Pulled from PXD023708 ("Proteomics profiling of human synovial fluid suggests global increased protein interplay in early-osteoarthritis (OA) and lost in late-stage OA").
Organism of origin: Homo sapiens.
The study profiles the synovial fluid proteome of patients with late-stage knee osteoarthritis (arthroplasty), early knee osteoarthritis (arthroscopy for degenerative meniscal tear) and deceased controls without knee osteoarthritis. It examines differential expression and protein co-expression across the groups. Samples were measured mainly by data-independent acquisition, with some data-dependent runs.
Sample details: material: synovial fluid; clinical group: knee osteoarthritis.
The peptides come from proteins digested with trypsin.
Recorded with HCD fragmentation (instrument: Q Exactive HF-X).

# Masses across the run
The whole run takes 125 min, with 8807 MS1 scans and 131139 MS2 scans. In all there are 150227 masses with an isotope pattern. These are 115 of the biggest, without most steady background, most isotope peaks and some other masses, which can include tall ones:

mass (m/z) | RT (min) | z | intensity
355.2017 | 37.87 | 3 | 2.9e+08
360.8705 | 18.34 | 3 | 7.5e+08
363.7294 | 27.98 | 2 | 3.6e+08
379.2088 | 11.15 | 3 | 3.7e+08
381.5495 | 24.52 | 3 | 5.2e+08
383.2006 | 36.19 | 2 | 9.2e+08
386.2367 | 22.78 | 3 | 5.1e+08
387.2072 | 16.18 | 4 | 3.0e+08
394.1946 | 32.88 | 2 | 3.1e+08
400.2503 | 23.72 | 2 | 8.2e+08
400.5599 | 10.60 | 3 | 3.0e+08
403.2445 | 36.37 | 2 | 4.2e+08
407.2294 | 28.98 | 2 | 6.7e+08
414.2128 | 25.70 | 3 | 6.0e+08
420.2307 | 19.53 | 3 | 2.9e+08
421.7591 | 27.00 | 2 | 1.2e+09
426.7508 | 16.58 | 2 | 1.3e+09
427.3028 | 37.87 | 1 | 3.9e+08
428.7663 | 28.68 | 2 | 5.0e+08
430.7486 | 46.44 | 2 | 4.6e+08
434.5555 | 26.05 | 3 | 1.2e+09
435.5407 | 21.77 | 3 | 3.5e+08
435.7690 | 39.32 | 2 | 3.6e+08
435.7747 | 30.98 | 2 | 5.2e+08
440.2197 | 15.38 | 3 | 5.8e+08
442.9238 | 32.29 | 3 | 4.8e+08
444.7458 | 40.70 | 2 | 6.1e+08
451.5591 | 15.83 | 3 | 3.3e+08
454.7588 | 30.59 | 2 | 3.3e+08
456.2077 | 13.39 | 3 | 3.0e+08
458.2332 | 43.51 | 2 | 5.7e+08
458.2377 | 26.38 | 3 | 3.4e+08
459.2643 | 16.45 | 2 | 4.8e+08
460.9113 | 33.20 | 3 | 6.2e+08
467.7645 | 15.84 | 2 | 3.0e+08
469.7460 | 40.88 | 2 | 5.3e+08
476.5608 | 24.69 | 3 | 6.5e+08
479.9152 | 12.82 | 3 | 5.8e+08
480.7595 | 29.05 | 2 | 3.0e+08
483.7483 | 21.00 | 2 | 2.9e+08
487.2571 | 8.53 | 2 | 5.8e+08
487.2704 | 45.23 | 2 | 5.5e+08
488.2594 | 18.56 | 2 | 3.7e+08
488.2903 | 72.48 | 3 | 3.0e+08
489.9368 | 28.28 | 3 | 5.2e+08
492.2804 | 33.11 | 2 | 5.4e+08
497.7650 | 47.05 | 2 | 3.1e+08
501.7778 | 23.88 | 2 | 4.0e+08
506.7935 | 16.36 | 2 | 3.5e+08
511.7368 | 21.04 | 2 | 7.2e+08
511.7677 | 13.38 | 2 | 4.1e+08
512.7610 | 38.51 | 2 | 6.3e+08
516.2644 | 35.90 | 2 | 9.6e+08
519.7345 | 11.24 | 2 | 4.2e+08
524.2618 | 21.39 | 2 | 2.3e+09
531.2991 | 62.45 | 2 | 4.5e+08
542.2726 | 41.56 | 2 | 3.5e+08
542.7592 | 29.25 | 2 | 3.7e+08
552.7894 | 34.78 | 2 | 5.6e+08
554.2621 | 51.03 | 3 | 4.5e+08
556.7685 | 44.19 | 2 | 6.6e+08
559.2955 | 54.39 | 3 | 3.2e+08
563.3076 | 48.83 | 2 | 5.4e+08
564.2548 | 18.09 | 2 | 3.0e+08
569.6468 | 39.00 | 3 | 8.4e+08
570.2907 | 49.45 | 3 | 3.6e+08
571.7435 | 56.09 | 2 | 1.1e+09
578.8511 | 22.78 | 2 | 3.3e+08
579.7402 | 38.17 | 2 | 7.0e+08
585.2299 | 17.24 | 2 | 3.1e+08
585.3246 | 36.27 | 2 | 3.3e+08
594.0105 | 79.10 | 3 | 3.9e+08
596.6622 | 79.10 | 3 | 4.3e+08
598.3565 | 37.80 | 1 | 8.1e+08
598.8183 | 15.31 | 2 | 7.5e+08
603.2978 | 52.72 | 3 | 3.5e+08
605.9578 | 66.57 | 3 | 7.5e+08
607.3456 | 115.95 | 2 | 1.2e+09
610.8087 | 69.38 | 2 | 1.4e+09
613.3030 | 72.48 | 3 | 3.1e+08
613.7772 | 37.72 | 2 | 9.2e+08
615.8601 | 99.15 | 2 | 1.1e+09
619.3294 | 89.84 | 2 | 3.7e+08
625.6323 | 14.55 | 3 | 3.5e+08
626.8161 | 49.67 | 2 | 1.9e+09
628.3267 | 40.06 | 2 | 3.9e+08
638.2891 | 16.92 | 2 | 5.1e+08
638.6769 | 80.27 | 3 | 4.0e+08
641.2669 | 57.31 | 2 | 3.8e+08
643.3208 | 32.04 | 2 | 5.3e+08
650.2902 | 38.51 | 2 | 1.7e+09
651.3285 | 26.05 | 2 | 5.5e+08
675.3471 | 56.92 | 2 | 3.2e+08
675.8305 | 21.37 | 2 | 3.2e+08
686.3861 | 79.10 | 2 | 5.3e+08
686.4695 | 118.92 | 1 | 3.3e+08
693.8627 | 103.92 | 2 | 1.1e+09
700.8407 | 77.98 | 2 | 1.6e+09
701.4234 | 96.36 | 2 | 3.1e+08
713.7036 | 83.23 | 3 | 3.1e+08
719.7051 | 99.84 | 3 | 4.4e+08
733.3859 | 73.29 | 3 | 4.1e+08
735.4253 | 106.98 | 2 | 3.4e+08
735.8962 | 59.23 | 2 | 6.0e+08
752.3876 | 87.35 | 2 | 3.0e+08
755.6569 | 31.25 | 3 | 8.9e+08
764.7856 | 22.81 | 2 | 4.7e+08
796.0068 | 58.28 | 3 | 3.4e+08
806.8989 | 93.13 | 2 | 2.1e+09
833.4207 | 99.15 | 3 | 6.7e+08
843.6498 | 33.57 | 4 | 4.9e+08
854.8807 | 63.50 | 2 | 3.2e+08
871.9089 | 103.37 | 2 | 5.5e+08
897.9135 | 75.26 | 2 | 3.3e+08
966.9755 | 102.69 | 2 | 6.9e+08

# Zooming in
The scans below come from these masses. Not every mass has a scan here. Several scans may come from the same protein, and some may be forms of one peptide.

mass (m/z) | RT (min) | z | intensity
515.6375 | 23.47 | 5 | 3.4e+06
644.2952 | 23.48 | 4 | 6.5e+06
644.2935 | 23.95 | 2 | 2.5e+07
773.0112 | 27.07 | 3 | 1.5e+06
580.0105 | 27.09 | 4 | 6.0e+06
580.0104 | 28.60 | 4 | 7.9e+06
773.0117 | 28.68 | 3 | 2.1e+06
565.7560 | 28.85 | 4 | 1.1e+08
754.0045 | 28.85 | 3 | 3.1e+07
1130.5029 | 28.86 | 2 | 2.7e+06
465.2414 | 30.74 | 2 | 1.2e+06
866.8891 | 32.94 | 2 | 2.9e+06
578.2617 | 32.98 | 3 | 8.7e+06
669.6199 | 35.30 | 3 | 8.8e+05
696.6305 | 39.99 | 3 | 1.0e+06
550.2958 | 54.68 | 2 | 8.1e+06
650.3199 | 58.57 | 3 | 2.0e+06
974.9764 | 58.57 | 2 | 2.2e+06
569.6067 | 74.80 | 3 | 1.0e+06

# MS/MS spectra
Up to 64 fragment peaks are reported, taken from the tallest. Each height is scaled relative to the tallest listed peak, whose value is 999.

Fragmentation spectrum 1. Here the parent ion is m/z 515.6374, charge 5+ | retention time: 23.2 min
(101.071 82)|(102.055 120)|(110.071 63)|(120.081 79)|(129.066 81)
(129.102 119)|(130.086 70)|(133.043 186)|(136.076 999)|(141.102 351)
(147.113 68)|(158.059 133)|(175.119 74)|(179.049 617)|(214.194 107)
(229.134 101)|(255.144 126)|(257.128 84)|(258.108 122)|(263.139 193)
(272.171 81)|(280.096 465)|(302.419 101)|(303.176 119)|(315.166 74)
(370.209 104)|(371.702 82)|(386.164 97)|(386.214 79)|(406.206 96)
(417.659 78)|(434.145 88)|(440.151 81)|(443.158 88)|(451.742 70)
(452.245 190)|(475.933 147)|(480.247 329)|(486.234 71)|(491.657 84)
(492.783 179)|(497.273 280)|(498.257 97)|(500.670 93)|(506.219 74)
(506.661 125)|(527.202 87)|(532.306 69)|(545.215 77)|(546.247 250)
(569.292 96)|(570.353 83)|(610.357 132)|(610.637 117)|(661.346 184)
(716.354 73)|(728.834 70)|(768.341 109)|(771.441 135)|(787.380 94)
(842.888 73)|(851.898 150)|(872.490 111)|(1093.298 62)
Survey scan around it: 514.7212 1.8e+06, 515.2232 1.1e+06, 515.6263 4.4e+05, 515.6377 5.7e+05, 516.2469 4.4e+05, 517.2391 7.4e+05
Peak assignments: no assignments
Peptide: unknown

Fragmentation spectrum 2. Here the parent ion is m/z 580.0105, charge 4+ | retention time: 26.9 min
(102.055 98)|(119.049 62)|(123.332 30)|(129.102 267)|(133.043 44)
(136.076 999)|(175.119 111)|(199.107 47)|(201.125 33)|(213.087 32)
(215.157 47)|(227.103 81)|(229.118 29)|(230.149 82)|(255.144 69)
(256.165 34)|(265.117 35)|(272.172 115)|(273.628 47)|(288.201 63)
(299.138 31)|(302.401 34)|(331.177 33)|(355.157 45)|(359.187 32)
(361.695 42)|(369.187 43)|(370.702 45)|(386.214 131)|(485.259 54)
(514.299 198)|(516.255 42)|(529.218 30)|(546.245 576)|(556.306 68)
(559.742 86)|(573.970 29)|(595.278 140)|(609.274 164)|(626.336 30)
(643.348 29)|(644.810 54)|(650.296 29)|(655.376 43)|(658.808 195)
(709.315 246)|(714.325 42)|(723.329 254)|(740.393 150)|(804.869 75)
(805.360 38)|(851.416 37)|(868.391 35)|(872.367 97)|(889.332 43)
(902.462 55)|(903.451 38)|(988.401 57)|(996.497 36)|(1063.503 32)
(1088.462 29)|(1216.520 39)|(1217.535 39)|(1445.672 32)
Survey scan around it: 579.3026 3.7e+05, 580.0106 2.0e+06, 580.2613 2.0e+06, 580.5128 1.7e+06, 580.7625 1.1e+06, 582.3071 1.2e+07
Peak assignments:
* 136.076 = immonium Y
* 546.245 = y4
* 723.329 = b12^2
* 709.315 = y5
* 658.808 = b11^2
* 609.274 = b10^2
* 386.214 = y3
* 272.172 = y2
* 175.119 = y1
* 102.055 = immonium E
* 872.367 = y6
* 559.742 = b9^2
* 230.149 = b2
* 804.869 = b13^2
* 255.144 = y2-NH3
* 273.628 = y4^2
* 355.157 = y5^2
* 133.043 = immonium C(cam)
* 369.187 = y3-NH3
* 714.325 = b12-H2O^2
* 1217.535 = b10
* 805.360 = y12^2
* 265.117 = y4-NH3^2
* 201.125 = EV-CO internal
* 359.187 = b3
* 1445.672 = b12
* 529.218 = y4-NH3
* 229.118 = EV internal
* 650.296 = b11-NH3^2
Peptide: TKEEYGH[Carbamidomethyl]SEVVEYYC[Carbamidomethyl]NPR (low, 50%); alternatively TKEE[Carbamidomethyl]YGHSEVVEYYC[Carbamidomethyl]NPR (very low, 10%); alternatively TKEEYGHSE[Carbamidomethyl]VVEYYC[Carbamidomethyl]NPR (very low, 10%)
Protein: Complement factor H (CFH, P08603), if the peptide is right

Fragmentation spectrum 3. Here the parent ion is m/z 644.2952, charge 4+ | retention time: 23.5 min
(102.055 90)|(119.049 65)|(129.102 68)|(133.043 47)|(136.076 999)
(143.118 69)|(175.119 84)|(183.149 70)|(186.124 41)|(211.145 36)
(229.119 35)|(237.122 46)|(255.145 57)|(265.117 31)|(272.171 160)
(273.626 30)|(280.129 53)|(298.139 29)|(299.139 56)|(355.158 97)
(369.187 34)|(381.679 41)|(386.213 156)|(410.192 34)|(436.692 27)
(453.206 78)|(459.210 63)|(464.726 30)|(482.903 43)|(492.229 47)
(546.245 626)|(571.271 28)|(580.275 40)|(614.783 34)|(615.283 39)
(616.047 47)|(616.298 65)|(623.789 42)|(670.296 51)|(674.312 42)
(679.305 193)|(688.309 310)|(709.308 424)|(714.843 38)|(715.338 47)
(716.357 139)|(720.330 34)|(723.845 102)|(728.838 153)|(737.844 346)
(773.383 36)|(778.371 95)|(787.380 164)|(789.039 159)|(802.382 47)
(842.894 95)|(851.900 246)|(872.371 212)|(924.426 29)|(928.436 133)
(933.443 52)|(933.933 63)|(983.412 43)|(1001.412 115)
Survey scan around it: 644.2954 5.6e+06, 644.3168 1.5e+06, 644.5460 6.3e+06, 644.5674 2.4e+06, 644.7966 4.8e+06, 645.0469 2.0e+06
Peak assignments:
* 136.076 = immonium Y
* 546.245 = y4
* 709.308 = y5
* 737.844 = b12^2
* 688.309 = b11^2
* 851.900 = b14^2
* 872.371 = y6
* 679.305 = b11-H2O^2
* 787.380 = b13^2
* 272.171 = y2
* 386.213 = y3
* 728.838 = b12-H2O^2
* 1001.412 = y7
* 355.158 = y5^2
* 842.894 = b14-H2O^2
* 778.371 = b13-H2O^2
* 102.055 = a1
* 175.119 = y1
* 453.206 = HSEV internal
* 459.210 = b11^3
* 255.145 = y2-NH3
* 133.043 = immonium C(cam)
* 492.229 = b12^3
* 983.412 = y7-H2O
* 623.789 = b10^2
* 580.275 = b9^2
* 615.283 = b10-H2O^2 13C
* 229.119 = EV internal
* 614.783 = b10-H2O^2
* 369.187 = y3-NH3
* 273.626 = y4^2
* 298.139 = b2-NH3
* 924.426 = b15-H2O^2
* 571.271 = b9-H2O^2
* 436.692 = y6^2
Peptide: EK[Carbamidomethyl]TKEEYGHSEVVEYYC[Carbamidomethyl]NPR (very low, 35%); alternatively EKTK[Carbamidomethyl]EEYGHSEVVEYYC[Carbamidomethyl]NPR (very low, 20%); alternatively [Carbamidomethyl]-EKTKEEYGHSEVVEYYC[Carbamidomethyl]NPR (very low, 10%)
Protein: Complement factor H (CFH, P08603), if the peptide is right

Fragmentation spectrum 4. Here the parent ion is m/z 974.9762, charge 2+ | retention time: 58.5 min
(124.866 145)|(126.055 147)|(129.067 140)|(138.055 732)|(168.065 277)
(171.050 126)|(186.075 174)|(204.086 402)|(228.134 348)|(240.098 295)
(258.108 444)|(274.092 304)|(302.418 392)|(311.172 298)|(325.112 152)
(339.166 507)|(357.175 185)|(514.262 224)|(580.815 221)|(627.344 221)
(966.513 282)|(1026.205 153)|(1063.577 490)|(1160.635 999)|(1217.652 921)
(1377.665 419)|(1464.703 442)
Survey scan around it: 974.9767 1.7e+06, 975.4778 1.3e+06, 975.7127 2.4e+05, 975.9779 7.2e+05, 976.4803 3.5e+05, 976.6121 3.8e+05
Peak assignments:
* 1160.635 = y11
* 1217.652 = y12
* 339.166 = b3-H2O
* 1063.577 = y10
* 258.108 = b2
* 1464.703 = y14
* 1377.665 = y13
* 228.134 = QV internal
* 240.098 = b2-H2O
* 966.513 = y9
* 514.262 = y5
* 580.815 = y11^2
* 627.344 = y6
* 357.175 = b3
Peptide: EQVQSC[Carbamidomethyl]GPPPELLN[Ammonia-loss]GNVK (very low, 35%); alternatively EQVQSC[Carbamidomethyl]GPPPELLNGN[Ammonia-loss]VK (very low, 35%)
Protein: Complement factor H (CFH, P08603), if the peptide is right

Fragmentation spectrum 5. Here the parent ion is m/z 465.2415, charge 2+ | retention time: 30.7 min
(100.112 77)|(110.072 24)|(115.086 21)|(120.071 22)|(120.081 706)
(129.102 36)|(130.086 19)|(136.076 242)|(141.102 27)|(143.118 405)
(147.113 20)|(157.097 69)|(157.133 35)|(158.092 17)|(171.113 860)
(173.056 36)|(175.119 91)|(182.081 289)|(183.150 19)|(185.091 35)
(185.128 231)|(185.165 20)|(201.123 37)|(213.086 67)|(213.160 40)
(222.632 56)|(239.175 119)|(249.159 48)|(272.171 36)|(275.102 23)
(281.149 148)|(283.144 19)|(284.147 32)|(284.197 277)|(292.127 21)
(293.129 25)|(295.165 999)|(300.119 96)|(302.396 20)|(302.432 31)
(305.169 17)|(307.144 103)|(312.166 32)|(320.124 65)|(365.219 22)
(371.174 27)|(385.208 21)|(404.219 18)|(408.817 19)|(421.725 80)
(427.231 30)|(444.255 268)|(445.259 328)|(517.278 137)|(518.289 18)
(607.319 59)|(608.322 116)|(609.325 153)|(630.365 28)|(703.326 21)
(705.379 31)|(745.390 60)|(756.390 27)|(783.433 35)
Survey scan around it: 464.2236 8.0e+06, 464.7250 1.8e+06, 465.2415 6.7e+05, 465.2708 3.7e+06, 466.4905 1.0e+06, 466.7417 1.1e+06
Peak assignments:
* 517.278 = y4
* 307.144 = y2
* 300.119 = b3
* 421.725 = y7^2
* 157.097 = a2
* 745.390 = y6
* 129.102 = y1-H2O
* 185.091 = b2
* 630.365 = y5
* 147.113 = y1
* 130.086 = y1-NH3
Peptide: SPDLPIC[Carbamidomethyl]K (high, 90%)
Protein: Complement factor H (CFH, P08603)

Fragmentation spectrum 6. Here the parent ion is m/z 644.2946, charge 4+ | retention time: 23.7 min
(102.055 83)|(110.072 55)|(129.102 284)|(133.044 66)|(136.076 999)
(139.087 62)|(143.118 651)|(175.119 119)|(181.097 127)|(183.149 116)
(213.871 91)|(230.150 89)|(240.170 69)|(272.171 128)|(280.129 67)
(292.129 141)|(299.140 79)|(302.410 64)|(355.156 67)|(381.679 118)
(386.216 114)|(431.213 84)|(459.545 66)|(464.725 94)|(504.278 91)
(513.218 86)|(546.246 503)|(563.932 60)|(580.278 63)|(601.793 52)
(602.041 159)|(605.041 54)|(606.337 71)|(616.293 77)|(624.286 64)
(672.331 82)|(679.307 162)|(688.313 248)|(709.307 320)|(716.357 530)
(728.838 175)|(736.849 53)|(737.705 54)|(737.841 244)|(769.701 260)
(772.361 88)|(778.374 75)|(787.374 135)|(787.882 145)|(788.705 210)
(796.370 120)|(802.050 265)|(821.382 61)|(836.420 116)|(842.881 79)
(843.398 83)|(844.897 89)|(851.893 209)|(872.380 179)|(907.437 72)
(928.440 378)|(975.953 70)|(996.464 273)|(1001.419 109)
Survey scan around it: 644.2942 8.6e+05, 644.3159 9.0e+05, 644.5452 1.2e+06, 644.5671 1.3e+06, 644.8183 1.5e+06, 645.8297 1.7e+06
Peak assignments:
* 136.076 = immonium Y
* 546.246 = y4
* 709.307 = y5
* 688.313 = b11^2
* 737.841 = b12^2
* 851.893 = b14^2
* 872.380 = y6
* 728.838 = b12-H2O^2
* 679.307 = b11-H2O^2
* 787.882 = b13^2 13C
* 787.374 = b13^2
* 272.171 = y2
* 175.119 = y1
* 386.216 = y3
* 1001.419 = y7
* 230.150 = TK internal
* 102.055 = a1
* 843.398 = b14-NH3^2
* 842.881 = b14-H2O^2
* 778.374 = b13-H2O^2
* 355.156 = y5^2
* 133.044 = immonium C(cam)
* 580.278 = b9^2
* 110.072 = immonium H
Peptide: EK[Carbamidomethyl]TKEEYGHSEVVEYYC[Carbamidomethyl]NPR (very low, 25%); alternatively EKTK[Carbamidomethyl]EEYGHSEVVEYYC[Carbamidomethyl]NPR (very low, 20%); alternatively EKTKEEYGH[Carbamidomethyl]SEVVEYYC[Carbamidomethyl]NPR (very low, 15%)
Protein: Complement factor H (CFH, P08603), if the peptide is right

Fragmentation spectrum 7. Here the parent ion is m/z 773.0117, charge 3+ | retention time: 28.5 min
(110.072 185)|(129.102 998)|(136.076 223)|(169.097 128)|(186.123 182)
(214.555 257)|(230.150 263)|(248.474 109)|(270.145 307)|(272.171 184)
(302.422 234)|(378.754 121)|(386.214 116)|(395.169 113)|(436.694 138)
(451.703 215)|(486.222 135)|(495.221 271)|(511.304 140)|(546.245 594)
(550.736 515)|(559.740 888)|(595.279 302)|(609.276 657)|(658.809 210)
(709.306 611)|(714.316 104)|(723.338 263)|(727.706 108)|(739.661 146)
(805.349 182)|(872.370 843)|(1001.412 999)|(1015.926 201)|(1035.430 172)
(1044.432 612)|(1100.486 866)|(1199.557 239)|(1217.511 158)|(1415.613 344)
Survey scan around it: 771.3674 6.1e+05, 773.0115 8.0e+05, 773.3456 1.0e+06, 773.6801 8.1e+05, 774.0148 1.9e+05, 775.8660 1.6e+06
Peak assignments:
* 1001.412 = y7
* 559.740 = b9^2
* 1100.486 = y8
* 872.370 = y6
* 609.276 = b10^2
* 1044.432 = y16^2
* 709.306 = y5
* 546.245 = y4
* 550.736 = y8^2
* 1415.613 = y11
* 495.221 = b8^2
* 230.150 = b2
* 723.338 = b12^2
* 1199.557 = y9
* 136.076 = immonium Y
* 451.703 = b7^2
* 658.809 = b11^2
* 110.072 = immonium H
* 272.171 = y2
* 805.349 = y12^2
* 1035.430 = y16-H2O^2
* 436.694 = y6^2
* 486.222 = b8-H2O^2
* 386.214 = y3
* 714.316 = b12-H2O^2
Peptide: TKEEYGH[Carbamidomethyl]SEVVEYYC[Carbamidomethyl]NPR (low, 45%); alternatively TK[Carbamidomethyl]EEYGHSEVVEYYC[Carbamidomethyl]NPR (very low, 10%); alternatively TKE[Carbamidomethyl]EYGHSEVVEYYC[Carbamidomethyl]NPR (very low, 10%); alternatively TKEE[Carbamidomethyl]YGHSEVVEYYC[Carbamidomethyl]NPR (very low, 10%)
Protein: Complement factor H (CFH, P08603), if the peptide is right

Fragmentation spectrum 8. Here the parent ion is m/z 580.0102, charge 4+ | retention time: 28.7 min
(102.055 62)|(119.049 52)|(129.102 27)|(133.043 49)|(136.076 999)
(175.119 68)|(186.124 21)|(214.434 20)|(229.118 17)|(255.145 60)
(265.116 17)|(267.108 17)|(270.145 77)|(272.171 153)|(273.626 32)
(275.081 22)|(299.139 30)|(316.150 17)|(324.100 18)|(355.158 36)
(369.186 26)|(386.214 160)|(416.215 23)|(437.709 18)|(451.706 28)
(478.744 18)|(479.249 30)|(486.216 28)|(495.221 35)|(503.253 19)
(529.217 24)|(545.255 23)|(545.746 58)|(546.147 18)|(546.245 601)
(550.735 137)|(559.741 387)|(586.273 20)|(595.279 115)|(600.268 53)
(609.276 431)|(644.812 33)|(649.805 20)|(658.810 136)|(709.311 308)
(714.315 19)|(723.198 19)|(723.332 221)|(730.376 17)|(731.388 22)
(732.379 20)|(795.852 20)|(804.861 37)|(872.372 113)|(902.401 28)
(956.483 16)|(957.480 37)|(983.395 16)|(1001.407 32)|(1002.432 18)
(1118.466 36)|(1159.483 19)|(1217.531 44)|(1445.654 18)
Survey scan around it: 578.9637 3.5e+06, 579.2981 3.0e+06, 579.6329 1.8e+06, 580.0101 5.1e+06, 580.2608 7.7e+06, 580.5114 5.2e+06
Peak assignments:
* 136.076 = immonium Y
* 546.245 = y4
* 609.276 = b10^2
* 559.741 = b9^2
* 709.311 = y5
* 723.332 = b12^2
* 386.214 = y3
* 272.171 = y2
* 658.810 = b11^2
* 872.372 = y6
* 270.145 = b2-NH3
* 175.119 = y1
* 102.055 = immonium E
* 255.145 = y2-NH3
* 133.043 = immonium C(cam)
* 1217.531 = b10
* 804.861 = b13^2
* 1118.466 = b9
* 355.158 = y5^2
* 495.221 = b8^2
* 273.626 = y4^2
* 1001.407 = y7
* 486.216 = b8-H2O^2
* 902.401 = b7
* 451.706 = b7^2
* 369.186 = y3-NH3
* 529.217 = y4-NH3
* 545.255 = b4
* 416.215 = b3
* 275.081 = C[Carbamidomethyl]N internal
* 649.805 = b11-H2O^2
* 795.852 = b13-H2O^2
* 1445.654 = b12
* 324.100 = YC[Carbamidomethyl] internal
* 265.116 = y4-NH3^2
* 229.118 = EV internal
* 316.150 = SEV internal
* 983.395 = y7-H2O
Peptide: TK[Carbamidomethyl]EEYGHSEVVEYYC[Carbamidomethyl]NPR (moderate, 65%)
Protein: Complement factor H (CFH, P08603), if the peptide is right

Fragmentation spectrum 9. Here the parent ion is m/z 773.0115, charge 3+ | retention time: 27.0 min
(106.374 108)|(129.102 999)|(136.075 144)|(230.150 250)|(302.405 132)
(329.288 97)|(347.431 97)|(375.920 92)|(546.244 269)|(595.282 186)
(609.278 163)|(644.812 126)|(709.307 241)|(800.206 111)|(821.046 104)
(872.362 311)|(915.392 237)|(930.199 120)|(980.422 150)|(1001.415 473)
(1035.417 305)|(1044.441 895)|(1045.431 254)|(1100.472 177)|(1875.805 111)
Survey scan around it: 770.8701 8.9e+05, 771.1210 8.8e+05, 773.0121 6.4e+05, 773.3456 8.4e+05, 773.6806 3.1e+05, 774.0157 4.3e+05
Peak assignments:
* 1044.441 = y16^2
* 1001.415 = y7
* 872.362 = y6
* 1035.417 = y16-H2O^2
* 546.244 = y4
* 230.150 = b2
* 709.307 = y5
* 915.392 = y14^2
* 1100.472 = y8
* 609.278 = b10^2
* 136.075 = immonium Y
Peptide: TKEEYGH[Carbamidomethyl]SEVVEYYC[Carbamidomethyl]NPR (very low, 30%); alternatively TKEEYGHSE[Carbamidomethyl]VVEYYC[Carbamidomethyl]NPR (very low, 5%)
Protein: Complement factor H (CFH, P08603), if the peptide is right

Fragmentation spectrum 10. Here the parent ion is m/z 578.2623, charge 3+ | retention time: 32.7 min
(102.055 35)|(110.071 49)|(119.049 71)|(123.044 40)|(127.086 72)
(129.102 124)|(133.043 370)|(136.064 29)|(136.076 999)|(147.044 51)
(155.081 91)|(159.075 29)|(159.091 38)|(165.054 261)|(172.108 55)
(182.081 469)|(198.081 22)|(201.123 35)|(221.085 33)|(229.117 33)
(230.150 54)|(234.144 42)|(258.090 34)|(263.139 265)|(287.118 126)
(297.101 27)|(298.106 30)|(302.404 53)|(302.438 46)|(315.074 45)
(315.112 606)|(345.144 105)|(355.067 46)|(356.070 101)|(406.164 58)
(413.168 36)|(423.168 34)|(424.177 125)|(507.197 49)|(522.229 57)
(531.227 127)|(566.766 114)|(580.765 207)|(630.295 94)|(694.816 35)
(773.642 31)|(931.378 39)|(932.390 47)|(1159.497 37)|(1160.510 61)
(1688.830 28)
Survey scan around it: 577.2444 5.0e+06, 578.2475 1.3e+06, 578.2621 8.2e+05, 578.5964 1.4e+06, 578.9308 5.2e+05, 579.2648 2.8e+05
Peak assignments:
* 136.076 = immonium Y
* 182.081 = y1
* 580.765 = b10^2
* 531.227 = b9^2
* 345.144 = y2
* 630.295 = b11^2
* 1160.510 = b10
* 522.229 = b9-H2O^2
* 230.150 = b2
* 110.071 = immonium H
* 694.816 = b12^2
* 102.055 = immonium E
Peptide: TKEEYGHSEVVEYY (high, 90%)
Protein: Complement factor H (CFH, P08603)

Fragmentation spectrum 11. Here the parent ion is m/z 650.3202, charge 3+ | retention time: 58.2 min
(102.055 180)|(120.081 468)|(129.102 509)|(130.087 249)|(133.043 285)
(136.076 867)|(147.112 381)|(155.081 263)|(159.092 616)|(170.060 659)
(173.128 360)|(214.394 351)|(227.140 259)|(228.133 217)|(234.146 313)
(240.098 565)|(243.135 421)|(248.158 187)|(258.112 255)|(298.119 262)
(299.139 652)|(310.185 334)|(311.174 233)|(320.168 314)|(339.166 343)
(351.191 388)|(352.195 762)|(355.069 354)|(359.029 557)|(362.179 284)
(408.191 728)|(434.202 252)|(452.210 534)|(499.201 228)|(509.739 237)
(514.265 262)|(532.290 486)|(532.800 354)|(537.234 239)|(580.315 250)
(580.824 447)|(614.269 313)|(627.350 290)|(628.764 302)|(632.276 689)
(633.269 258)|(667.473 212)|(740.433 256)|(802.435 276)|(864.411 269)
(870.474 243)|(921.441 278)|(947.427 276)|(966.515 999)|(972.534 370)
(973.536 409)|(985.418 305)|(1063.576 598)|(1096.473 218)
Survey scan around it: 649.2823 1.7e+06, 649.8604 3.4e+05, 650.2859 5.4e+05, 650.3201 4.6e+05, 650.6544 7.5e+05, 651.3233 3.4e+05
Peak assignments:
* 966.515 = y9
* 1063.576 = y10
* 240.098 = b2-H2O
* 129.102 = y1-H2O
* 532.290 = y10^2
* 580.824 = y11^2
* 147.112 = y1
* 339.166 = b3-H2O
* 627.350 = y6
* 133.043 = immonium C(cam)
* 514.265 = y5
* 740.433 = y7
* 258.112 = b2
* 130.087 = y1-NH3
* 102.055 = a1
Peptide: EQVQSC[Carbamidomethyl]GPPPELLN[Ammonia-loss]GNVK (very low, 20%); alternatively EQVQSC[Carbamidomethyl]GPPPELLNGN[Ammonia-loss]VK (very low, 20%)
Protein: Complement factor H (CFH, P08603), if the peptide is right

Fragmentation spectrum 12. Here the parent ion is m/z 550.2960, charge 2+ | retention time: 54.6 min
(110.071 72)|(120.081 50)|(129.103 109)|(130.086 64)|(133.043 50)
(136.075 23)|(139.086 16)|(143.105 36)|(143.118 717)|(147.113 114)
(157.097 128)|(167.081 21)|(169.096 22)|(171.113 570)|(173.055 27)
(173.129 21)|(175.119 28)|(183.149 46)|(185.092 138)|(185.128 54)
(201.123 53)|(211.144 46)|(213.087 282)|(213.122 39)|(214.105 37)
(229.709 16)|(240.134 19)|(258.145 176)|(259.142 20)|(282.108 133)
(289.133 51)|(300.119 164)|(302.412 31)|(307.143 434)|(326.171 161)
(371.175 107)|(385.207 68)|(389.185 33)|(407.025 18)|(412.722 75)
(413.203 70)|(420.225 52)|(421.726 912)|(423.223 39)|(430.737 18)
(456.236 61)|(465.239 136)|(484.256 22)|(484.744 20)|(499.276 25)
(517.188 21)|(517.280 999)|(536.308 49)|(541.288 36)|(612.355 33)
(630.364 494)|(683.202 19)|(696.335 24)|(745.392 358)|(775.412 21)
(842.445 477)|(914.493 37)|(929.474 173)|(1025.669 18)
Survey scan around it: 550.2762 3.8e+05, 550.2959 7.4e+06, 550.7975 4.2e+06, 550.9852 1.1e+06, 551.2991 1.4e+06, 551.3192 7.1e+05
Compared with scan 5, the neutral mass is about 170.11 Da heavier. The peaks in common include that scan's y1, y2, y4, y5, y6 and y7^2.
Peak assignments:
* 517.280 = y4
* 421.726 = y7^2
* 143.118 = a2
* 171.113 = b2
* 630.364 = y5
* 842.445 = y7
* 307.143 = y2
* 745.392 = y6
* 213.087 = PD internal
* 258.145 = b3
* 929.474 = y8
* 300.119 = SPD internal
* 326.171 = PDL internal
* 185.092 = SP internal
* 465.239 = y8^2
* 282.108 = SPD-H2O internal
* 157.097 = SP-CO internal
* 147.113 = y1
* 129.103 = y1-H2O
* 371.175 = PIC[Carbamidomethyl] internal
* 412.722 = y7-H2O^2
* 413.203 = LSPD internal
* 130.086 = y1-NH3
* 456.236 = y8-H2O^2
* 201.123 = LS internal
* 420.225 = y3
* 289.133 = y2-H2O
* 133.043 = immonium C(cam)
* 536.308 = PDLPI internal
* 183.149 = LP-CO internal
* 211.144 = LP internal
* 423.223 = PDLP internal
* 541.288 = precursor-H2O^2
* 696.335 = PDLPIC[Carbamidomethyl] internal
* 484.256 = LPIC[Carbamidomethyl] internal
* 167.081 = SP-H2O internal
* 173.129 = LS-CO internal
* 240.134 = b3-H2O
Peptide: GLSPDLPIC[Carbamidomethyl]K (very high, 99%)
Protein: Complement factor H (CFH, P08603)

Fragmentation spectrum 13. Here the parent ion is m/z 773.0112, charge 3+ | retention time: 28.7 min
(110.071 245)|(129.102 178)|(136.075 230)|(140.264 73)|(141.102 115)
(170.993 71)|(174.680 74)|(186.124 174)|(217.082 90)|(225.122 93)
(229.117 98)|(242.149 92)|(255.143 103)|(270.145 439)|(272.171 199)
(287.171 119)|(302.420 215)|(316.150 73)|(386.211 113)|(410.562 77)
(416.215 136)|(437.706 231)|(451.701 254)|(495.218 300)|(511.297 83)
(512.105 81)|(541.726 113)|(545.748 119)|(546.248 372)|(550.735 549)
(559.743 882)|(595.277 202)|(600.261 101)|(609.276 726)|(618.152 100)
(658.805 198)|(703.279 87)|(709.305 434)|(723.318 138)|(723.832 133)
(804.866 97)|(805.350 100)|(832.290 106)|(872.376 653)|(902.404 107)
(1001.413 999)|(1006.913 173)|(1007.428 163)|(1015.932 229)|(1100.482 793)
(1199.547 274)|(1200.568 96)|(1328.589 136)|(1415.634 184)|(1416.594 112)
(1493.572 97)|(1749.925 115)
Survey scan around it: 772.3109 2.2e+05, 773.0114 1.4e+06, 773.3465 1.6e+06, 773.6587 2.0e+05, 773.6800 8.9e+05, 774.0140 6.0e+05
Peak assignments:
* 1001.413 = y7
* 559.743 = b9^2
* 1100.482 = y8
* 609.276 = b10^2
* 872.376 = y6
* 550.735 = y8^2
* 270.145 = b2-NH3
* 709.305 = y5
* 546.248 = y4
* 495.218 = b8^2
* 1199.547 = y9
* 451.701 = b7^2
* 110.071 = immonium H
* 136.075 = immonium Y
* 1015.932 = y16^2
* 272.171 = y2
* 658.805 = b11^2
* 1415.634 = y11
* 1006.913 = y16-H2O^2
* 1007.428 = y16-NH3^2
* 723.318 = b12^2
* 416.215 = b3
* 1328.589 = y10
* 287.171 = b2
* 386.211 = y3
* 902.404 = b7
* 255.143 = y2-NH3
* 600.261 = b10-H2O^2
* 805.350 = y13^2
* 229.117 = EV internal
* 804.866 = b13^2
* 217.082 = SE internal
* 316.150 = SEV internal
Peptide: TK[Carbamidomethyl]EEYGHSEVVEYYC[Carbamidomethyl]NPR (moderate, 70%)
Protein: Complement factor H (CFH, P08603), if the peptide is right

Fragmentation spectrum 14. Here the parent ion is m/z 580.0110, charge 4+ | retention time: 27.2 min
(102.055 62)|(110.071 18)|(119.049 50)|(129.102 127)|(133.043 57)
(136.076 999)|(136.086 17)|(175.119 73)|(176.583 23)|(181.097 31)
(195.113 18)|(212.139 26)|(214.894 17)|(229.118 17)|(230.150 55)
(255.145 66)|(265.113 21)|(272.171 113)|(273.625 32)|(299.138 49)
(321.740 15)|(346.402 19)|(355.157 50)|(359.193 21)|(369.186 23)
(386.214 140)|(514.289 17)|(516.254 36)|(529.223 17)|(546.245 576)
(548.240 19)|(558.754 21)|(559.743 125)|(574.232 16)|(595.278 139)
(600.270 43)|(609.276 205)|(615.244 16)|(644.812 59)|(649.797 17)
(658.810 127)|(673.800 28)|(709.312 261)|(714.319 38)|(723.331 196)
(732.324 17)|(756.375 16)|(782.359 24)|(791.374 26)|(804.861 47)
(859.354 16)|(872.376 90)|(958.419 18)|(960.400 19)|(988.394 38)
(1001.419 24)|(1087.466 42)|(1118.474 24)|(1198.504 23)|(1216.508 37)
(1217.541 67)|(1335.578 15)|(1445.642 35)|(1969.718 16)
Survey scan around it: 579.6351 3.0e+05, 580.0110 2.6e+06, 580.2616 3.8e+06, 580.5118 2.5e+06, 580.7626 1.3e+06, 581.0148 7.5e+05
Peak assignments:
* 136.076 = immonium Y
* 546.245 = y4
* 709.312 = y5
* 609.276 = b10^2
* 723.331 = b12^2
* 386.214 = y3
* 658.810 = b11^2
* 559.743 = b9^2
* 272.171 = y2
* 872.376 = y6
* 175.119 = y1
* 1217.541 = b10
* 255.145 = y2-NH3
* 102.055 = immonium E
* 133.043 = immonium C(cam)
* 230.150 = b2
* 355.157 = y5^2
* 804.861 = b13^2
* 714.319 = b12-H2O^2
* 1445.642 = b12
* 273.625 = y4^2
* 212.139 = b2-H2O
* 1118.474 = b9
* 1001.419 = y7
* 369.186 = y3-NH3
* 265.113 = y4-NH3^2
* 359.193 = b3
* 110.071 = immonium H
* 229.118 = EV internal
* 529.223 = y4-NH3
Peptide: TKEEYGH[Carbamidomethyl]SEVVEYYC[Carbamidomethyl]NPR (low, 55%); alternatively TKEEYGHSE[Carbamidomethyl]VVEYYC[Carbamidomethyl]NPR (very low, 10%); alternatively TKEE[Carbamidomethyl]YGHSEVVEYYC[Carbamidomethyl]NPR (very low, 10%)
Protein: Complement factor H (CFH, P08603), if the peptide is right

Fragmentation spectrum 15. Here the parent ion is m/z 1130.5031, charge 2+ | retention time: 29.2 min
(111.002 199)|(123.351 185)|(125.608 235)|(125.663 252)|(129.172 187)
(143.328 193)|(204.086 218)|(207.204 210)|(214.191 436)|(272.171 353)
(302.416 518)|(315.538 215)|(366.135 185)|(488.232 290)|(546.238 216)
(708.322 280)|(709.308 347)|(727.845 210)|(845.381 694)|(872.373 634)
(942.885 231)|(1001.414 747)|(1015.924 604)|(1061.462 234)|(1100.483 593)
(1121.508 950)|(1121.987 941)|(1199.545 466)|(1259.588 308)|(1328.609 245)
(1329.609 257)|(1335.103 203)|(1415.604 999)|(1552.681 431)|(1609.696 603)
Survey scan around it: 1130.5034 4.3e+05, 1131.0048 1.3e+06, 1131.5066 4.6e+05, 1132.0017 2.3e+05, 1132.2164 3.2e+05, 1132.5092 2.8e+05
Peak assignments:
* 1415.604 = y11
* 1121.508 = precursor-H2O^2
* 1121.987 = precursor-NH3^2
* 1001.414 = y7
* 845.381 = b7
* 872.373 = y6
* 1015.924 = y16^2
* 1609.696 = y13
* 1100.483 = y8
* 1199.545 = y9
* 1552.681 = y12
* 272.171 = y2
* 709.308 = y5
* 1259.588 = b11
* 488.232 = b4
* 708.322 = b6
* 1329.609 = y10 13C
* 1328.609 = y10
* 1061.462 = b9
* 942.885 = y15-NH3^2
* 546.238 = y4
Peptide: TKEEYGHSEVVEYYC[Carbamidomethyl]NPR (very high, 99%)
Protein: Complement factor H (CFH, P08603)

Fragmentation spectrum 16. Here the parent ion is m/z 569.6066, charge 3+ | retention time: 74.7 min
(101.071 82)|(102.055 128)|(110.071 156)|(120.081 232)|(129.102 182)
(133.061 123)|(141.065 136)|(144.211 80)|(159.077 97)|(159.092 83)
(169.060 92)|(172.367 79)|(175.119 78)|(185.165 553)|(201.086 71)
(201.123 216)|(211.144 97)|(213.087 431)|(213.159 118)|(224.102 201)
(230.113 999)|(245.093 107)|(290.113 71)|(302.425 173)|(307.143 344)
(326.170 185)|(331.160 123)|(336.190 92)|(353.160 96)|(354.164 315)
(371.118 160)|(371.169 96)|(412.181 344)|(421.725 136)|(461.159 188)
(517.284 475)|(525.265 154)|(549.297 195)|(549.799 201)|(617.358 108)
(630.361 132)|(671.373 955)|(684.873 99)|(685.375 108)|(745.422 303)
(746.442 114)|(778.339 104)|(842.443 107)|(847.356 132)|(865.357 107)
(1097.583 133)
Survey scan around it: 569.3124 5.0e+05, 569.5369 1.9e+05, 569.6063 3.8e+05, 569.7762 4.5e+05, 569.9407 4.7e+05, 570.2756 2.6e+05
Compared with scan 12, this peptide measures about 607.22 Da heavier. Recurring here: that scan's y2, y4, y5, y7 and y7^2. Moved by the same mass: that scan's b2 to 778.339 (b6 here), b3 to 865.357 (b7 here).
Peak assignments:
* 517.284 = y4
* 307.143 = y2
* 120.081 = immonium F
* 461.159 = b3
* 326.170 = PDL internal
* 129.102 = y1-H2O
* 110.071 = immonium H
* 421.725 = y7^2
* 630.361 = y5
* 847.356 = b7-H2O
* 865.357 = b7
* 842.443 = y7
* 778.339 = b6
* 290.113 = y2-NH3
Peptide: C[Carbamidomethyl]YHFGLSPDLPIC[Carbamidomethyl]K (high, 90%)
Protein: Complement factor H (CFH, P08603)

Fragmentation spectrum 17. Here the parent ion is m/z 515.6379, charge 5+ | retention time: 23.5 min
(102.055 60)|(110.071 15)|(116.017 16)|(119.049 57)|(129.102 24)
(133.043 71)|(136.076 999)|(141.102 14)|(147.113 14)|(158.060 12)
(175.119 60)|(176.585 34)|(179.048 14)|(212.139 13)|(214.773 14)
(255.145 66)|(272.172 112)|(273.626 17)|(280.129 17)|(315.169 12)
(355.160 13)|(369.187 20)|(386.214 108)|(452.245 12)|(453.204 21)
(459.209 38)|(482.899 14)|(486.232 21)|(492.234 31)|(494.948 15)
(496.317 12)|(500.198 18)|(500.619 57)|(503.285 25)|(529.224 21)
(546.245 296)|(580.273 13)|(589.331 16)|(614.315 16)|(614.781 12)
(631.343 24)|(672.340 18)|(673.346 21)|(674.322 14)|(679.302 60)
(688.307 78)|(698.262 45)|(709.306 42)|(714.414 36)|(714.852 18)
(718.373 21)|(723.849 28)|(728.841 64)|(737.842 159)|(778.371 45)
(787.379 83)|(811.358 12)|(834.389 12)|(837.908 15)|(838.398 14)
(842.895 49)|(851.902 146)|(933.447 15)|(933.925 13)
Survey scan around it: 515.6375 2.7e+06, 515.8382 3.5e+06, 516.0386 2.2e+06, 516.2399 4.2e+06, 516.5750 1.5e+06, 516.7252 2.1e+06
Peak assignments:
* 136.076 = immonium Y
* 546.245 = y4
* 737.842 = b12^2
* 851.902 = b14^2
* 272.172 = y2
* 386.214 = y3
* 787.379 = b13^2
* 688.307 = b11^2
* 133.043 = immonium C(cam)
* 255.145 = y2-NH3
* 728.841 = b12-H2O^2
* 102.055 = a1
* 679.302 = b11-H2O^2
* 175.119 = y1
* 842.895 = b14-H2O^2
* 778.371 = b13-H2O^2
* 709.306 = y5
* 459.209 = b11^3
* 492.234 = b12^3
* 673.346 = b5
* 529.224 = y4-NH3
* 369.187 = y3-NH3
* 273.626 = y4^2
* 110.071 = immonium H
* 355.160 = y5^2
* 580.273 = b9^2
* 315.169 = b2
* 614.781 = b10-H2O^2
Peptide: EK[Carbamidomethyl]TKEEYGHSEVVEYYC[Carbamidomethyl]NPR (low, 45%); alternatively EKTK[Carbamidomethyl]EEYGHSEVVEYYC[Carbamidomethyl]NPR (very low, 15%); alternatively [Carbamidomethyl]-EKTKEEYGHSEVVEYYC[Carbamidomethyl]NPR (very low, 5%)
Protein: Complement factor H (CFH, P08603), if the peptide is right

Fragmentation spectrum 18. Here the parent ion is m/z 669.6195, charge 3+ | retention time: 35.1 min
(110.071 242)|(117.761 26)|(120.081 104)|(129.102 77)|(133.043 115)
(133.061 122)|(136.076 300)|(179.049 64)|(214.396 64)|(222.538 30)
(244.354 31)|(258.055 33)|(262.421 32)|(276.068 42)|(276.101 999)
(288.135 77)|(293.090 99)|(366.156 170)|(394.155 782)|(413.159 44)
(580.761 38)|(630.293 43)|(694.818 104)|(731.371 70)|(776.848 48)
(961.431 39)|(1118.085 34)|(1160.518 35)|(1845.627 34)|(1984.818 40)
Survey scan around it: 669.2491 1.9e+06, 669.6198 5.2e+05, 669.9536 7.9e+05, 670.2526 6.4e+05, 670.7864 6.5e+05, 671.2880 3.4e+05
Relative to scan 10, the neutral mass is about 274.07 Da heavier. Shared peaks include scan 10's b10, b10^2, b11^2 and b12^2.
Peak assignments:
* 136.076 = immonium Y
* 110.071 = immonium H
* 133.061 = y1
* 133.043 = immonium C(cam)
* 694.818 = b12^2
* 293.090 = y2
* 630.293 = b11^2
* 276.068 = y2-NH3
* 580.761 = b10^2
* 1160.518 = b10
Peptide: TKEEYGHSEVVEYYC[Carbamidomethyl]N (high, 90%)
Protein: Complement factor H (CFH, P08603)

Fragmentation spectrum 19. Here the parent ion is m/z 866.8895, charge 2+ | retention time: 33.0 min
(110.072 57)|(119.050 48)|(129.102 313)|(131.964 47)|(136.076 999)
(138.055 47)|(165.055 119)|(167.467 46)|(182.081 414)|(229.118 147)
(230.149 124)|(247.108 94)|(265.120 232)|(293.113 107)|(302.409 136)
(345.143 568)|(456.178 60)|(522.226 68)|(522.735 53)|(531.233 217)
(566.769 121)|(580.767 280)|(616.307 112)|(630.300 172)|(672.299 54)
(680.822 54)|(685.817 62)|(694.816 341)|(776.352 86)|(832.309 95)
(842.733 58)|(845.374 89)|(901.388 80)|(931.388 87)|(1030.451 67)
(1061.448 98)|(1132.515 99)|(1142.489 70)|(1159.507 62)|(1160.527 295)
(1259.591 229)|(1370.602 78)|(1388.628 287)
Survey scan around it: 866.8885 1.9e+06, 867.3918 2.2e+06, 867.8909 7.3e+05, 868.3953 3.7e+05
Same neutral mass as scan 10, at another charge and at about the same time. Shared peaks include scan 10's b2, b9^2, b10, b10^2, b11^2, b12^2, y1 and y2.
Peak assignments:
* 136.076 = immonium Y
* 345.143 = y2
* 182.081 = y1
* 694.816 = b12^2
* 1160.527 = b10
* 1388.628 = b12
* 580.767 = b10^2
* 265.120 = EY-CO internal
* 1259.591 = b11
* 531.233 = b9^2
* 630.300 = b11^2
* 229.118 = EV internal
* 230.149 = b2
* 293.113 = EY internal
* 1061.448 = b9
* 845.374 = b7
* 776.352 = b13^2
* 1370.602 = b12-H2O
* 1142.489 = b10-H2O
* 522.226 = b9-H2O^2
* 685.817 = b12-H2O^2
* 456.178 = y3-H2O
* 110.072 = immonium H
Peptide: TKEEYGHSEVVEYY (very high, 98%)
Protein: Complement factor H (CFH, P08603)

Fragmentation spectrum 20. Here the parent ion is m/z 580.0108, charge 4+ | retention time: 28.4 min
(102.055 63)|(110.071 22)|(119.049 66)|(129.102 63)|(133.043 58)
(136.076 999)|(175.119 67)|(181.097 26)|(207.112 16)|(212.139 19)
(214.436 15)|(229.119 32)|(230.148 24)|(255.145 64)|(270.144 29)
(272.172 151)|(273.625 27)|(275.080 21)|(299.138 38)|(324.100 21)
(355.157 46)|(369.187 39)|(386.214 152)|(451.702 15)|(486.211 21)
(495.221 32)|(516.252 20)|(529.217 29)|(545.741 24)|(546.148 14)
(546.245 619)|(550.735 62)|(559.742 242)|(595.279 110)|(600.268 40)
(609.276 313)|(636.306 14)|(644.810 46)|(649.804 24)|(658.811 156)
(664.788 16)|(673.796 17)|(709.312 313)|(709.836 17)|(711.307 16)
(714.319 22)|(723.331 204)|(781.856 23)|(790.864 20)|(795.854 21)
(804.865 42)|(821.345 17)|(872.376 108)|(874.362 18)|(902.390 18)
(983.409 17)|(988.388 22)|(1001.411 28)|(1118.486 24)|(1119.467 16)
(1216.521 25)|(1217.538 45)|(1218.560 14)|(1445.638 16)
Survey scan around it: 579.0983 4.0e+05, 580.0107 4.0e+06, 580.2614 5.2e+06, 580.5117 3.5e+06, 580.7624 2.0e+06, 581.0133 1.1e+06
Peak assignments:
* 136.076 = immonium Y
* 546.245 = y4
* 709.312 = y5
* 609.276 = b10^2
* 559.742 = b9^2
* 723.331 = b12^2
* 658.811 = b11^2
* 386.214 = y3
* 272.172 = y2
* 872.376 = y6
* 175.119 = y1
* 255.145 = y2-NH3
* 102.055 = immonium E
* 550.735 = y8^2
* 133.043 = immonium C(cam)
* 355.157 = y5^2
* 1217.538 = b10
* 804.865 = b13^2
* 600.268 = y9^2
* 369.187 = y3-NH3
* 229.119 = EV internal
* 495.221 = b8^2
* 529.217 = y4-NH3
* 1001.411 = y7
* 273.625 = y4^2
* 649.804 = b11-H2O^2
* 1118.486 = b9
* 230.148 = b2
* 714.319 = b12-H2O^2
* 110.071 = immonium H
* 795.854 = b13-H2O^2
* 324.100 = YC[Carbamidomethyl] internal
* 486.211 = b8-H2O^2
* 275.080 = C[Carbamidomethyl]N internal
* 212.139 = b2-H2O
* 902.390 = b7
* 983.409 = y7-H2O
* 664.788 = y10^2
* 1445.638 = b12
* 451.702 = b7^2
Peptide: TKEEYGH[Carbamidomethyl]SEVVEYYC[Carbamidomethyl]NPR (low, 50%); alternatively TK[Carbamidomethyl]EEYGHSEVVEYYC[Carbamidomethyl]NPR (very low, 10%); alternatively TKEE[Carbamidomethyl]YGHSEVVEYYC[Carbamidomethyl]NPR (very low, 10%); alternatively TKE[Carbamidomethyl]EYGHSEVVEYYC[Carbamidomethyl]NPR (very low, 10%)
Protein: Complement factor H (CFH, P08603), if the peptide is right

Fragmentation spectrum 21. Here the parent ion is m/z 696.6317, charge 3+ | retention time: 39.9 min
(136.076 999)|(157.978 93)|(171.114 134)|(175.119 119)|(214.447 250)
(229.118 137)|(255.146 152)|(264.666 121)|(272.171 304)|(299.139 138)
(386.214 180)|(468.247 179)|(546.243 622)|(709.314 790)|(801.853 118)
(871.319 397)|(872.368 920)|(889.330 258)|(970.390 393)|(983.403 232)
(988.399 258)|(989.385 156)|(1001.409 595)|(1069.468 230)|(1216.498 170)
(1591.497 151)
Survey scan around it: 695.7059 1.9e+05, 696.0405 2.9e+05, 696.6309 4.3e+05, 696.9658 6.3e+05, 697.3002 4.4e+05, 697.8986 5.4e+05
Peak assignments:
* 136.076 = immonium Y
* 872.368 = y6
* 709.314 = y5
* 546.243 = y4
* 1001.409 = y7
* 871.319 = b7-H2O
* 970.390 = b8-H2O
* 272.171 = y2
* 988.399 = b8
* 889.330 = b7
* 983.403 = y7-H2O
* 386.214 = y3
* 1216.498 = b10
* 255.146 = y2-NH3
* 229.118 = EV internal
* 175.119 = y1
Peptide: EEYGH[Carbamidomethyl]SEVVEYYC[Carbamidomethyl]NPR (low, 40%); alternatively [Carbamidomethyl]-EEYGHSEVVEYYC[Carbamidomethyl]NPR (very low, 10%); alternatively EE[Carbamidomethyl]YGHSEVVEYYC[Carbamidomethyl]NPR (very low, 5%); alternatively E[Carbamidomethyl]EYGHSEVVEYYC[Carbamidomethyl]NPR (very low, 5%)
Protein: Complement factor H (CFH, P08603), if the peptide is right

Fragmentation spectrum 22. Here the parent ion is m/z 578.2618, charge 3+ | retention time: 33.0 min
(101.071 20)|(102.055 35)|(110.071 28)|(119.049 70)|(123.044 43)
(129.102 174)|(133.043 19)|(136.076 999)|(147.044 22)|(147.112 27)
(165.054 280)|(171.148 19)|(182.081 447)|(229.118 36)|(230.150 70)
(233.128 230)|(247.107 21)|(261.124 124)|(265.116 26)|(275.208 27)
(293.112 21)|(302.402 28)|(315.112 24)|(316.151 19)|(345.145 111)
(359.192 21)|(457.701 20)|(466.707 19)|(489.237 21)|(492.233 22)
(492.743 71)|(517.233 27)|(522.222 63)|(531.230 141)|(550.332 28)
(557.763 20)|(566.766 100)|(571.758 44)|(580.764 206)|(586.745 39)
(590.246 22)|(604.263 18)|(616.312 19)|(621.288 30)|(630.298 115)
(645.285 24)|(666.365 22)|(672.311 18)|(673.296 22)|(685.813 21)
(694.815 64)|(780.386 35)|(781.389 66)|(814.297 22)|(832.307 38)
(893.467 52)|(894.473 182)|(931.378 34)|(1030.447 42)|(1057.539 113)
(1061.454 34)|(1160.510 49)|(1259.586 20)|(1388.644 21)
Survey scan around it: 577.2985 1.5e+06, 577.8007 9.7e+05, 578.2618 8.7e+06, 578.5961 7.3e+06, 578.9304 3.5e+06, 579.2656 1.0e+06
Same neutral mass as scan 19, in a different charge state and at about the same time. Recurring here: that scan's b10, b10^2, b11, b11^2, b12, b12^2, y1 and y2.
Peak assignments:
* 136.076 = immonium Y
* 182.081 = y1
* 580.764 = b10^2
* 531.230 = b9^2
* 630.298 = b11^2
* 345.145 = y2
* 230.150 = b2
* 694.815 = b12^2
* 522.222 = b9-H2O^2
* 1160.510 = b10
* 571.758 = b10-H2O^2
* 229.118 = EV internal
* 102.055 = immonium E
* 1061.454 = b9
* 621.288 = b11-H2O^2
* 110.071 = immonium H
* 265.116 = EY-CO internal
* 685.813 = b12-H2O^2
* 293.112 = EY internal
* 1388.644 = b12
* 359.192 = b3
* 1259.586 = b11
* 457.701 = b8-H2O^2
* 316.151 = SEV internal
* 466.707 = b8^2
Peptide: TKEEYGHSEVVEYY (very high, 99%)
Protein: Complement factor H (CFH, P08603)

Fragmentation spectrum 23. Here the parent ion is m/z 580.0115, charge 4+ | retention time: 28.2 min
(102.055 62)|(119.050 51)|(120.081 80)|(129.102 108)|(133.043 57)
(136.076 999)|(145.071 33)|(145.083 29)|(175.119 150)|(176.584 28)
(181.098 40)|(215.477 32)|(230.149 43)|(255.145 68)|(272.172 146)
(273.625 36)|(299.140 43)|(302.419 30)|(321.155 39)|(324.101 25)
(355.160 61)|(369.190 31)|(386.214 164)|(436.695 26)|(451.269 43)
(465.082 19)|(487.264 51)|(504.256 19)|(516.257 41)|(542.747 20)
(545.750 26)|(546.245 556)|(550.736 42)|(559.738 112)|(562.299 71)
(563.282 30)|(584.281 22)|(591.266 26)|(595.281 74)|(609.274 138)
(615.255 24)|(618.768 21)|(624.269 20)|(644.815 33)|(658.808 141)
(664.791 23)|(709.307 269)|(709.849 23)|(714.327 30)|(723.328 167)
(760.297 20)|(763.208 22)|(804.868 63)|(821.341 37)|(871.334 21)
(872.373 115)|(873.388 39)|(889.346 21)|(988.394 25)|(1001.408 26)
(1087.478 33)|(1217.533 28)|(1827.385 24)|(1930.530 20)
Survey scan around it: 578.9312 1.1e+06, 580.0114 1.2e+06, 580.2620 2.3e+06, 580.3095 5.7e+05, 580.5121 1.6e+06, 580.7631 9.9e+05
Peak assignments:
* 136.076 = immonium Y
* 546.245 = y4
* 709.307 = y5
* 723.328 = b12^2
* 386.214 = y3
* 175.119 = y1
* 272.172 = y2
* 658.808 = b11^2
* 609.274 = b10^2
* 872.373 = y6
* 559.738 = b9^2
* 255.145 = y2-NH3
* 804.868 = b13^2
* 102.055 = immonium E
* 355.160 = y5^2
* 133.043 = immonium C(cam)
* 230.149 = b2
* 550.736 = y8^2
* 273.625 = y4^2
* 369.190 = y3-NH3
* 714.327 = b12-H2O^2
* 1217.533 = b10
* 591.266 = b14^3
* 436.695 = y6^2
* 1001.408 = y7
* 324.101 = YC[Carbamidomethyl] internal
* 664.791 = y10^2
Peptide: TKEEYGH[Carbamidomethyl]SEVVEYYC[Carbamidomethyl]NPR (low, 45%); alternatively TKE[Carbamidomethyl]EYGHSEVVEYYC[Carbamidomethyl]NPR (very low, 5%); alternatively TKEE[Carbamidomethyl]YGHSEVVEYYC[Carbamidomethyl]NPR (very low, 5%); alternatively TKEEYGHSE[Carbamidomethyl]VVEYYC[Carbamidomethyl]NPR (very low, 5%)
Protein: Complement factor H (CFH, P08603), if the peptide is right

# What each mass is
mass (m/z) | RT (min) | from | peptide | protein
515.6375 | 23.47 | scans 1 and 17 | EK[Carbamidomethyl]TKEEYGHSEVVEYYC[Carbamidomethyl]NPR (only a guess) | CFH, if the peptide is right
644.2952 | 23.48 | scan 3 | EK[Carbamidomethyl]TKEEYGHSEVVEYYC[Carbamidomethyl]NPR (only a guess) | CFH, if the peptide is right
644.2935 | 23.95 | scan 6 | EK[Carbamidomethyl]TKEEYGHSEVVEYYC[Carbamidomethyl]NPR (only a guess) | CFH, if the peptide is right
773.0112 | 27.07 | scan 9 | TKEEYGH[Carbamidomethyl]SEVVEYYC[Carbamidomethyl]NPR (only a guess) | CFH, if the peptide is right
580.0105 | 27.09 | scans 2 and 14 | TKEEYGH[Carbamidomethyl]SEVVEYYC[Carbamidomethyl]NPR (uncertain) | CFH, if the peptide is right
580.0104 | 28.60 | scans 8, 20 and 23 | TK[Carbamidomethyl]EEYGHSEVVEYYC[Carbamidomethyl]NPR (uncertain) | CFH, if the peptide is right
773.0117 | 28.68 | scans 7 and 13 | TK[Carbamidomethyl]EEYGHSEVVEYYC[Carbamidomethyl]NPR (uncertain) | CFH, if the peptide is right
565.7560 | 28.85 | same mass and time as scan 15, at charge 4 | TKEEYGHSEVVEYYC[Carbamidomethyl]NPR | CFH
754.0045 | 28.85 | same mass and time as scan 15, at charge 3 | TKEEYGHSEVVEYYC[Carbamidomethyl]NPR | CFH
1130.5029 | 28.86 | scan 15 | TKEEYGHSEVVEYYC[Carbamidomethyl]NPR | CFH
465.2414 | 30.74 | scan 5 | SPDLPIC[Carbamidomethyl]K | CFH
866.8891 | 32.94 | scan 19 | TKEEYGHSEVVEYY | CFH
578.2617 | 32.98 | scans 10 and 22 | TKEEYGHSEVVEYY | CFH
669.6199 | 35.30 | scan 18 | TKEEYGHSEVVEYYC[Carbamidomethyl]N | CFH
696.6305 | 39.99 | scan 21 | EEYGH[Carbamidomethyl]SEVVEYYC[Carbamidomethyl]NPR (only a guess) | CFH, if the peptide is right
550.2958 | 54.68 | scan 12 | GLSPDLPIC[Carbamidomethyl]K | CFH
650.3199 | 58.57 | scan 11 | EQVQSC[Carbamidomethyl]GPPPELLN[Ammonia-loss]GNVK (only a guess) | CFH, if the peptide is right
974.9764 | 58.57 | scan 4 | EQVQSC[Carbamidomethyl]GPPPELLN[Ammonia-loss]GNVK (only a guess) | CFH, if the peptide is right
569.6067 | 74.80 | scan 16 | C[Carbamidomethyl]YHFGLSPDLPIC[Carbamidomethyl]K | CFH

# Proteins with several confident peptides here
- Scans 5, 10, 12, 15, 16, 18, 19 and 22: 6 peptides of Complement factor H (CFH, P08603). These scans cover residues 611-624 and 645-662 of its 1231 residues. Scans 2, 3, 4, 6, 7, 8, 9, 11, 13, 14, 17, 20, 21 and 23 may belong here too.